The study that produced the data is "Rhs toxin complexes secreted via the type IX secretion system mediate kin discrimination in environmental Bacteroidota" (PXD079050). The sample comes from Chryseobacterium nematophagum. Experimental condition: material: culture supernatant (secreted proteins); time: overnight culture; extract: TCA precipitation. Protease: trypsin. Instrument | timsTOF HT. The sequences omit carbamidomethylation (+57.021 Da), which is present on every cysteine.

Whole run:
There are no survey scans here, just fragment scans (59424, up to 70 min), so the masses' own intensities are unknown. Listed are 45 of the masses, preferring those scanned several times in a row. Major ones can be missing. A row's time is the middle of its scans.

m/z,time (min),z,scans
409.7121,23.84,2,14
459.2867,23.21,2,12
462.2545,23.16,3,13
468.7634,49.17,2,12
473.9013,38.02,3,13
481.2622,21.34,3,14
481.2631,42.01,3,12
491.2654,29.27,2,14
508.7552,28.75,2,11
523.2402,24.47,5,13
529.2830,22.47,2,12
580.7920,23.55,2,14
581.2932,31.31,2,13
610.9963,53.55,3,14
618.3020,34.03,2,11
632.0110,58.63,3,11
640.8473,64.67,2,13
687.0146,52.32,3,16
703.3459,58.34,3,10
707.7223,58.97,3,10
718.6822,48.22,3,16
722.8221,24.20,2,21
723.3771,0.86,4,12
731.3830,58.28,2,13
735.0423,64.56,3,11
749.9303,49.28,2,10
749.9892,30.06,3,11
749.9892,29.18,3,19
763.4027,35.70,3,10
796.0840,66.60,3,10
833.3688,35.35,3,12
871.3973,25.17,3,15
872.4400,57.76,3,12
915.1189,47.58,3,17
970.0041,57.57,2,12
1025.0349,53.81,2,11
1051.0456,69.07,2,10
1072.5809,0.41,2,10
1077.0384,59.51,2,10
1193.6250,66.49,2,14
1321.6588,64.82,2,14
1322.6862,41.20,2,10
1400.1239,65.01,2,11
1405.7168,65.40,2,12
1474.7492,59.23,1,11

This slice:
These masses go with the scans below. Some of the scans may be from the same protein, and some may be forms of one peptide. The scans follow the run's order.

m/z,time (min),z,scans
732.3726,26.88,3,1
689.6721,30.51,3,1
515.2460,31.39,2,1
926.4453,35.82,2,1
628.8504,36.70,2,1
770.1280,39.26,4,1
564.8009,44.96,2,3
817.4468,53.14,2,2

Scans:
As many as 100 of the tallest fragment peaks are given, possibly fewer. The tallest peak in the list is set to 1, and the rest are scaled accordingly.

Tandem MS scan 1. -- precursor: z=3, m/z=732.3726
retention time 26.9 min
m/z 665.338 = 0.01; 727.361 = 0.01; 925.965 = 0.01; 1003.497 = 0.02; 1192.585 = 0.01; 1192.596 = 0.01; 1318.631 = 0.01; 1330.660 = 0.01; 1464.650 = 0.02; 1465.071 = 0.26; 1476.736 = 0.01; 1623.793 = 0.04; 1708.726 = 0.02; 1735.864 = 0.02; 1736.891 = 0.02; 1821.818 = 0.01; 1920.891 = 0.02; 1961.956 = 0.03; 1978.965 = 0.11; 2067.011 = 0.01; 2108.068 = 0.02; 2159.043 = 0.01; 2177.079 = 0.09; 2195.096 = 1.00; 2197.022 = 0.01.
Best match: SKENIFFHSNNCTEIVKK (highly likely, 90%)
Source protein: Cold shock domain-containing protein (D1631_13720, A0A3M7THD4)
Labelled peaks: 1192.596 (y10) | 665.338 (y11++) | 1476.736 (y12) | 1623.793 (y13) | 1736.891 (y14) | 925.965 (y15++) | 2108.068 (y17) | 1003.497 (b8) | 1318.631 (b11) | 1708.726 (b14) | 1821.818 (b15) | 1920.891 (b16) | 1961.956 (y16-H2O) | 2195.096 (precursor)

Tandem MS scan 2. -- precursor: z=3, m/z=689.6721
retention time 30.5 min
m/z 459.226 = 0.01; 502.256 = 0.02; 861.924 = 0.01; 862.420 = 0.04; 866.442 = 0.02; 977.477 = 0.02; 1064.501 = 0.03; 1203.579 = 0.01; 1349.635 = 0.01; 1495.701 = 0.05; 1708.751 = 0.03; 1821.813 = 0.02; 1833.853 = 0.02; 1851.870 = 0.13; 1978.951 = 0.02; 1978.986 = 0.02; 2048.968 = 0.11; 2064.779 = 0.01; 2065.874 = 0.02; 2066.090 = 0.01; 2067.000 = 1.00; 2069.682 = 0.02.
Against scan 1, the neutral mass is about 128.10 Da lighter. Shared peaks include scan 1's b14 and b15. Shifted by that mass, divided by the ion's charge: scan 1's y10 to 1064.501 (y9 here), y13 to 1495.701 (y12 here), y15++ to 861.924 (y14++ here).
Best match: SKENIFFHSNNCTEIVK (almost certain, 99%)
Source protein: Cold shock domain-containing protein (D1631_13720, A0A3M7THD4)
Labelled peaks: 977.477 (y8) | 1064.501 (y9) | 1495.701 (y12) | 861.924 (y14++) | 1851.870 (y15) | 459.226 (b4) | 866.442 (b7) | 502.256 (b8++) | 1708.751 (b14) | 1821.813 (b15) | 1833.853 (y15-H2O) | 2067.000 (precursor)

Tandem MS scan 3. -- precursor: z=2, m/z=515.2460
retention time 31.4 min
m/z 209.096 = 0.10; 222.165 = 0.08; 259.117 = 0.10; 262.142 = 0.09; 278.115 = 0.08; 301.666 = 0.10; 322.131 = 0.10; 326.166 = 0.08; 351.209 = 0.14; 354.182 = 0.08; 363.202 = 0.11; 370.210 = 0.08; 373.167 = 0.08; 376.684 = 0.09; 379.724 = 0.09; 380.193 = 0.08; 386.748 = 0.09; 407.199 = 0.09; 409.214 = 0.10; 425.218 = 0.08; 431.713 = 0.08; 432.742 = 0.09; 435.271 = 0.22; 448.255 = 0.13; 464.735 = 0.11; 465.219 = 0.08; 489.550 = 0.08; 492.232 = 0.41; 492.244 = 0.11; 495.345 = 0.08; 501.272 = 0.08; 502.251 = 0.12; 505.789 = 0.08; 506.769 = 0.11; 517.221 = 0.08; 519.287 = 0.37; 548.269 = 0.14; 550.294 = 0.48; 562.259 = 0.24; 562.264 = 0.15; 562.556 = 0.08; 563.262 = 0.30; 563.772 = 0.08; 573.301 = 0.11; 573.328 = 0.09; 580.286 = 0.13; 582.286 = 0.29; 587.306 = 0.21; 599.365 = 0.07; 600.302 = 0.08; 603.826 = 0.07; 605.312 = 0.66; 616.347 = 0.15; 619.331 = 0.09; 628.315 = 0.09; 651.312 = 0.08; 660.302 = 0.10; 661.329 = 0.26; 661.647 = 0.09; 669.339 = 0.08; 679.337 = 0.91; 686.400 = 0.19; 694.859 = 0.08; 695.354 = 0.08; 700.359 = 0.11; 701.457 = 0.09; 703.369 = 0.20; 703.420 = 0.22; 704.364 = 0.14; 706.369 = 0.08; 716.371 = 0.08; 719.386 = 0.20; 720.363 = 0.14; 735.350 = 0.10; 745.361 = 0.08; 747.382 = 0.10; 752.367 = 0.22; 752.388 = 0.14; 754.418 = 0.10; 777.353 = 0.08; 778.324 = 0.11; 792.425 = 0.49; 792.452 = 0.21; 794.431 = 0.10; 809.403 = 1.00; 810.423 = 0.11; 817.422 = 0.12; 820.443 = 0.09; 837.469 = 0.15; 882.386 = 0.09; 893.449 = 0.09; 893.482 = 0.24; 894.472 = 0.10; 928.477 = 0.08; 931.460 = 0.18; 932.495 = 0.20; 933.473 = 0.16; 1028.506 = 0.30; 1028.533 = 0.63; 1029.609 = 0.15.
Best match: GYGFITEDK (almost certain, 99%)
Source protein: Cold shock domain-containing protein (D1631_13720, A0A3M7THD4)
Labelled peaks: 262.142 (y2) | 492.232 (y4) | 605.312 (y5) | 752.388 (y6) | 809.403 (y7) | 278.115 (b3) | 373.167 (y3-H2O) | 587.306 (y5-H2O) | 735.350 (y6-NH3)
Probable second peptide in the scan: HAEKNATIEDFIR, charge 3, m/z 515.27; its peaks: 435.271 (y3) | 580.286 (b5) | 752.367 (b7) | 792.425 (y6) | 893.482 (y7)

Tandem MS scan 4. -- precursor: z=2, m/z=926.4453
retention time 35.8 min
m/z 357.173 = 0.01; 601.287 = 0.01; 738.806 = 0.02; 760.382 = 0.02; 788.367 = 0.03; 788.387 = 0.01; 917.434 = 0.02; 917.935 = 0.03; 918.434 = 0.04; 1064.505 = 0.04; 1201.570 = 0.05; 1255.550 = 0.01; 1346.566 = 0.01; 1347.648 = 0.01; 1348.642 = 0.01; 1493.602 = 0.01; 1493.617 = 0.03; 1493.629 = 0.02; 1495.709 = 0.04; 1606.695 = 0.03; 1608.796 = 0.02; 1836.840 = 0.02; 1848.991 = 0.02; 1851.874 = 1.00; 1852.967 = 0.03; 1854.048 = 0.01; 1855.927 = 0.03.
Relative to scan 2, the neutral mass is about 215.12 Da lighter. Recurring here: that scan's y9 and y12. Shifted by that mass: that scan's b14 to 1493.617 (b12 here), b15 to 1606.695 (b13 here).
Best match: ENIFFHSNNCTEIVK (almost certain, 99%)
Source protein: Cold shock domain-containing protein (D1631_13720, A0A3M7THD4)
Labelled peaks: 1064.505 (y9) | 1201.570 (y10) | 601.287 (y10++) | 1348.642 (y11) | 1495.709 (y12) | 1608.796 (y13) | 357.173 (b3) | 788.367 (b6) | 1493.617 (b12) | 1606.695 (b13) | 1346.566 (b11-H2O) | 738.806 (b12-NH3++) | 760.382 (a6) | 917.434 (precursor-H2O++) | 917.935 (precursor-NH3++) | 1851.874 (precursor) | 918.434 (precursor-NH3++ 13C)

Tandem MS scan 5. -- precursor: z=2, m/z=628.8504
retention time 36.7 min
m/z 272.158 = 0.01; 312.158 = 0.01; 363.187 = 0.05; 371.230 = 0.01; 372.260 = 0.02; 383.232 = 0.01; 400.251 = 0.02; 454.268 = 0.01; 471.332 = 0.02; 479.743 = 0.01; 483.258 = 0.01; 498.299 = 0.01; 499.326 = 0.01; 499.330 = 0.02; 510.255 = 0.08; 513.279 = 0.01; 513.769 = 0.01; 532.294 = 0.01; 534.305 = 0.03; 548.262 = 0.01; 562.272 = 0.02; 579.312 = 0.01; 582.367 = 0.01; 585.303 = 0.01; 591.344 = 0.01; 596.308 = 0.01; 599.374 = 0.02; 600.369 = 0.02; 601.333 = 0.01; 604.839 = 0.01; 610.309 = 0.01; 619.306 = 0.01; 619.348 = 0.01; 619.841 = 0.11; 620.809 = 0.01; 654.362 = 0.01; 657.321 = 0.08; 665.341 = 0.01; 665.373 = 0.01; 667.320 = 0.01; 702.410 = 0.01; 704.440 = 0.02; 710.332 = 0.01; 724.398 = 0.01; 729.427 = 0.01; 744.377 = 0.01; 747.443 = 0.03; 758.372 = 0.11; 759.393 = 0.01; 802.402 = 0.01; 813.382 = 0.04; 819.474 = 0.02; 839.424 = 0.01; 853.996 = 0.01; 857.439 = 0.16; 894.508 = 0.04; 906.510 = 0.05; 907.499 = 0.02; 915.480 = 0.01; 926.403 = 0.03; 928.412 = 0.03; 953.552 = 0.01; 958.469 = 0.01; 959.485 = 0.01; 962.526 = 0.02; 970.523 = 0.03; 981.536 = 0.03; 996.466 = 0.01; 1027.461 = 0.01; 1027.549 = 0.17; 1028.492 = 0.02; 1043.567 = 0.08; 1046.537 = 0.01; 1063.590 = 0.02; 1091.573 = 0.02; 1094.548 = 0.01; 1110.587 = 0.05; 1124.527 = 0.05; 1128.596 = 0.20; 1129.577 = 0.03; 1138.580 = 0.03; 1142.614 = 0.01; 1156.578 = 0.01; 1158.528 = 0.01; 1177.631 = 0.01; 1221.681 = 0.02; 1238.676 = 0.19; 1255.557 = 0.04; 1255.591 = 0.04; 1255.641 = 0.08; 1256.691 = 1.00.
Best match: KTGIVTFFSEK (almost certain, 99%)
Source protein: Cold shock domain-containing protein (D1631_13720, A0A3M7THD4)
Labelled peaks: 363.187 (y3) | 510.255 (y4) | 657.321 (y5) | 758.372 (y6) | 857.439 (y7) | 970.523 (y8) | 1027.549 (y9) | 1128.596 (y10) | 400.251 (b4) | 499.326 (b5) | 600.369 (b6) | 747.443 (b7) | 894.508 (b8) | 981.536 (b9) | 1110.587 (b10) | 839.424 (y7-H2O) | 383.232 (b4-NH3) | 582.367 (b6-H2O) | 729.427 (b7-H2O) | 372.260 (a4) | 471.332 (a5) | 619.841 (precursor-H2O++) | 1256.691 (precursor) | 272.158 (internal TGI) | 371.230 (internal TGIV)

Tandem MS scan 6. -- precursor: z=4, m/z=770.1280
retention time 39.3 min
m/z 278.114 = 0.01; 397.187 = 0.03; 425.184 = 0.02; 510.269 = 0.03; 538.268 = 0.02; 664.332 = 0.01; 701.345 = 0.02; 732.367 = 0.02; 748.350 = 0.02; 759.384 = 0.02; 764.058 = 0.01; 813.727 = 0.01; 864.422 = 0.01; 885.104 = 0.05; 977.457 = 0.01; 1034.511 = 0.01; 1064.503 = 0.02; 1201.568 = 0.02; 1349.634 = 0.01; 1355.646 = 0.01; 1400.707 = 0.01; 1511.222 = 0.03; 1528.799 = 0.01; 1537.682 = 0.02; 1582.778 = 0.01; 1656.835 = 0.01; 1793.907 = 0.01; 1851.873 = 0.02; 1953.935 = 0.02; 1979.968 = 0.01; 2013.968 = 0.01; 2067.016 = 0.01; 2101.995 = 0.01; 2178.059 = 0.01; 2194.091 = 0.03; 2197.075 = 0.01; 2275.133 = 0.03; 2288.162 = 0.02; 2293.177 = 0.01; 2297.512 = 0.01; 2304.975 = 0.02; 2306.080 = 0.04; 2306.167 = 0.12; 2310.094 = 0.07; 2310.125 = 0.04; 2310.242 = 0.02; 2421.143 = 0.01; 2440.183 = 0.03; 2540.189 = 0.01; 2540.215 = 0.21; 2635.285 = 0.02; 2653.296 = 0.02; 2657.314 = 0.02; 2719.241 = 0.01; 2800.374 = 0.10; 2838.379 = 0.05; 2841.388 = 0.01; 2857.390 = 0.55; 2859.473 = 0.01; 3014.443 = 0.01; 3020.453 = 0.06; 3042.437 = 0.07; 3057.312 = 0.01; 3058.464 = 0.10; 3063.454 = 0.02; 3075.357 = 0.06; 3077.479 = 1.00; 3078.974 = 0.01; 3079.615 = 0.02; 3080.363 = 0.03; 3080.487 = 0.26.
Relative to scan 4, the neutral mass is about 1225.61 Da heavier. Shared peaks include that scan's y9 and y10. Shifted by that mass: scan 4's b3 to 1582.778 (b14 here), b6 to 2013.968 (b17 here).
Best match: GYGFITEDKSKENIFFHSNNCTEIVK (almost certain, 99%)
Source protein: Cold shock domain-containing protein (D1631_13720, A0A3M7THD4)
Labelled peaks: 1064.503 (y9) | 1201.568 (y10) | 748.350 (y12++) | 1851.873 (y15) | 1979.968 (y16) | 2067.016 (y17) | 732.367 (y18+++) | 2310.125 (y19) | 813.727 (y20+++) | 2540.215 (y21) | 2653.296 (y22) | 885.104 (y22+++) | 2800.374 (y23) | 2857.390 (y24) | 3020.453 (y25) | 278.114 (b3) | 425.184 (b4) | 538.268 (b5) | 1355.646 (b12) | 1582.778 (b14) | 2013.968 (b17) | 2178.059 (y18-NH3) | 2421.143 (y20-H2O) | 2635.285 (y22-H2O) | 397.187 (a4) | 510.269 (a5) | 3077.479 (precursor)

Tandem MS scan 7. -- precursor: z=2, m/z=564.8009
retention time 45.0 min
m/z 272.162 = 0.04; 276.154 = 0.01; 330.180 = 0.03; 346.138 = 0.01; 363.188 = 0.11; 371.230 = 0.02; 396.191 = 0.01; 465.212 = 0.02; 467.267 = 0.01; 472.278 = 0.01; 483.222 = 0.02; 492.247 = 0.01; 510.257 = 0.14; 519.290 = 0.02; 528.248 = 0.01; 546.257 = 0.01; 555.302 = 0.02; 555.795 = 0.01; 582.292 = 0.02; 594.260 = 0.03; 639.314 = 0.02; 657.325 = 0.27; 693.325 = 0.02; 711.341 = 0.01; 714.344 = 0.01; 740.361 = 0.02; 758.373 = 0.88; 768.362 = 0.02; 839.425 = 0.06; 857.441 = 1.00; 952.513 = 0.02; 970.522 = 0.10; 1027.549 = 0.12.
Against scan 5, this peptide measures about 128.10 Da lighter. The peaks in common include that scan's y3, y4, y5, y6, y7, y8 and y9. Shifted by that mass: scan 5's b5 to 371.230 (b4 here), b6 to 472.278 (b5 here).
Best match: TGIVTFFSEK (almost certain, 99%)
Source protein: Cold shock domain-containing protein (D1631_13720, A0A3M7THD4)
Labelled peaks: 276.154 (y2) | 363.188 (y3) | 510.257 (y4) | 657.325 (y5) | 758.373 (y6) | 857.441 (y7) | 970.522 (y8) | 1027.549 (y9) | 272.162 (b3) | 371.230 (b4) | 472.278 (b5) | 492.247 (y4-H2O) | 639.314 (y5-H2O) | 740.361 (y6-H2O) | 839.425 (y7-H2O) | 952.513 (y8-H2O) | 555.795 (precursor-H2O++) | 396.191 (internal TFF) | 483.222 (internal TFFS)

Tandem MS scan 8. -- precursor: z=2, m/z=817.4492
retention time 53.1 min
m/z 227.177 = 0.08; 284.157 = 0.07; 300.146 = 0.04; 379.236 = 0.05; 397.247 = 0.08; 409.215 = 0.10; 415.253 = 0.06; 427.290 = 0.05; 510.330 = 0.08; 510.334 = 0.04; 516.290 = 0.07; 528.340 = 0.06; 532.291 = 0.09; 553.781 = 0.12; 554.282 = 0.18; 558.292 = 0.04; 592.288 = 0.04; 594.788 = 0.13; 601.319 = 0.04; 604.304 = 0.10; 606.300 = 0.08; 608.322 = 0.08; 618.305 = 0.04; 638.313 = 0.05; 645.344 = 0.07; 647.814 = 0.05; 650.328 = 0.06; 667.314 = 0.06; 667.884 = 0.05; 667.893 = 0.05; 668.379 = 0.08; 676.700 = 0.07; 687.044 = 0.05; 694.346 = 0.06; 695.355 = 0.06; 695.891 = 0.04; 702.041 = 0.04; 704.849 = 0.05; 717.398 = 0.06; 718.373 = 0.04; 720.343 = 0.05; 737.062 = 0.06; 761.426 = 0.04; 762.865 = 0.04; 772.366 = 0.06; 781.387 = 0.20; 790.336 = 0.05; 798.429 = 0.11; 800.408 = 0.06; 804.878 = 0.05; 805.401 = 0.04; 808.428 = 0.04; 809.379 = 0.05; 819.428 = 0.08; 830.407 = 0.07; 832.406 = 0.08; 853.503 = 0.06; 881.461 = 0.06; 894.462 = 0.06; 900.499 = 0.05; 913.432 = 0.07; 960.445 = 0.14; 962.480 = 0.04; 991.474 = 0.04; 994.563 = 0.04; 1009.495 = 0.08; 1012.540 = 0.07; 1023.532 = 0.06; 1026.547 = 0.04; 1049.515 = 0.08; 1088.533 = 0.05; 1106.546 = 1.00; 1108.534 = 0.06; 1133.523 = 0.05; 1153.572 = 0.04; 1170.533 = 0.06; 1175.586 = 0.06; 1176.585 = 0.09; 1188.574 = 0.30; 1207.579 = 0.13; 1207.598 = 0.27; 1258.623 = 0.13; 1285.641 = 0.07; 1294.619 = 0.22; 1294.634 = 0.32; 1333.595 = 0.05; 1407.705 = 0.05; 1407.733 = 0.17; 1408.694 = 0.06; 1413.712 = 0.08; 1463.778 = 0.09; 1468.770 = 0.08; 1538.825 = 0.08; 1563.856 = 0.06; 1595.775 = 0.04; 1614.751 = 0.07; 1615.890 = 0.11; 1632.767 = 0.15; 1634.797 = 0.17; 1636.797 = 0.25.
Best match: ILISTPDISGDIFSR (almost certain, 99%)
Source protein: YqgE/AlgH family protein (D1631_06585, A0A3M7LB41)
Labelled peaks: 409.215 (y3) | 694.346 (y6) | 781.387 (y7) | 894.462 (y8) | 1009.495 (y9) | 1106.546 (y10) | 553.781 (y10++) | 1207.598 (y11) | 604.304 (y11++) | 1294.634 (y12) | 647.814 (y12++) | 1407.705 (y13) | 227.177 (b2) | 427.290 (b4) | 528.340 (b5) | 853.503 (b8) | 991.474 (y9-H2O) | 1088.533 (y10-H2O) | 695.355 (y13-H2O++) | 510.330 (b5-H2O) | 808.428 (precursor-H2O++) | 415.253 (internal LIST)

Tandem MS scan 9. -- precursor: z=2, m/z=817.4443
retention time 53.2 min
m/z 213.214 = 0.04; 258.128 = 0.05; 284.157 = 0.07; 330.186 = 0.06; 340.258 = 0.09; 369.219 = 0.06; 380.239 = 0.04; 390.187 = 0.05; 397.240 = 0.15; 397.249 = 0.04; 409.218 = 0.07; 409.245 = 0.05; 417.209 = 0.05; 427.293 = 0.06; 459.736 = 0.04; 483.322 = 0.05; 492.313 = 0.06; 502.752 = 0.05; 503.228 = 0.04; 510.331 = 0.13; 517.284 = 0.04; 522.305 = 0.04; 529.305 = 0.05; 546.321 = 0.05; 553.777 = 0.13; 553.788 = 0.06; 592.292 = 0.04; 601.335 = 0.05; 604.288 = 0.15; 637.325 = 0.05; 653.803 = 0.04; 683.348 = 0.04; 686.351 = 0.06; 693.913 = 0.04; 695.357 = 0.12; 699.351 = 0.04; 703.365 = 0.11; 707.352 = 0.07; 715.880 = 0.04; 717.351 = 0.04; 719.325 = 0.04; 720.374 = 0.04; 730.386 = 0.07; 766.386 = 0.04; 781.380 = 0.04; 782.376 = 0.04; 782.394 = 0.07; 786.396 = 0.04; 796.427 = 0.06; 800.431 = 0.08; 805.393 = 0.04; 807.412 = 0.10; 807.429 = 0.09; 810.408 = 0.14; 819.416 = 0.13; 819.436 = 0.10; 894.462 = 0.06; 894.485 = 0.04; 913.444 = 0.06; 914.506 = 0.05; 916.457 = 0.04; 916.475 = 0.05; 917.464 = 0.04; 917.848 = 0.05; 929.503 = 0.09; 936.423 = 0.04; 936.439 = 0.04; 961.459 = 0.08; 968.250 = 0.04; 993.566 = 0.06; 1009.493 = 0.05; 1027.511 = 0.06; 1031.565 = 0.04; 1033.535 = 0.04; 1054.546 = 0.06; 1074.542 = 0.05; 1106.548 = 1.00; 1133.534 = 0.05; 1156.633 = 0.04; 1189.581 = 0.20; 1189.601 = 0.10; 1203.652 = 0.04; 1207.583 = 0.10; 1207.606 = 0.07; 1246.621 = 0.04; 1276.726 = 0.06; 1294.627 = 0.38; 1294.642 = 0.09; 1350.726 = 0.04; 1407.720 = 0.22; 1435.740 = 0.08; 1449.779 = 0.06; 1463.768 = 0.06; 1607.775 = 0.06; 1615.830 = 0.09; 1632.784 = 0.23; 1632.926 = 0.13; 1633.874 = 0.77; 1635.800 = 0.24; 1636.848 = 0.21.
The same precursor as scan 8 and at about the same time. Shared peaks include that scan's y7, y8, y9, y10, y10++, y11, y12 and y13.
Best match: ILISTPDISGDIFSR (almost certain, 99%)
Source protein: YqgE/AlgH family protein (D1631_06585, A0A3M7LB41)
Labelled peaks: 409.218 (y3) | 522.305 (y4) | 637.325 (y5) | 781.380 (y7) | 894.462 (y8) | 1009.493 (y9) | 1106.548 (y10) | 553.777 (y10++) | 1207.606 (y11) | 1294.627 (y12) | 1407.720 (y13) | 340.258 (b3) | 427.293 (b4) | 1189.581 (y11-H2O) | 695.357 (y13-H2O++) | 510.331 (b5-H2O) | 1633.874 (precursor)

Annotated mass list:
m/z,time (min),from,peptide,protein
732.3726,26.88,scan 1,SKENIFFHSNNCTEIVKK,Cold shock domain-containing protein (A0A3M7THD4)
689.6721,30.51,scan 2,SKENIFFHSNNCTEIVK,Cold shock domain-containing protein (A0A3M7THD4)
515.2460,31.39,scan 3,GYGFITEDK,Cold shock domain-containing protein (A0A3M7THD4)
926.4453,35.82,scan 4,ENIFFHSNNCTEIVK,Cold shock domain-containing protein (A0A3M7THD4)
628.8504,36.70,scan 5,KTGIVTFFSEK,Cold shock domain-containing protein (A0A3M7THD4)
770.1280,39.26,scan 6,GYGFITEDKSKENIFFHSNNCTEIVK,Cold shock domain-containing protein (A0A3M7THD4)
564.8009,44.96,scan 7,TGIVTFFSEK,Cold shock domain-containing protein (A0A3M7THD4)
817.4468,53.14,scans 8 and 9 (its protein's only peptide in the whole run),ILISTPDISGDIFSR,YqgE/AlgH family protein (A0A3M7LB41) (rests on one peptide)

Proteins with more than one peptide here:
- Scans 1, 2, 3, 4, 5, 6 and 7: 7 peptides of Cold shock domain-containing protein (D1631_13720, A0A3M7THD4). These scans cover residues 83-120 of its 144 residues.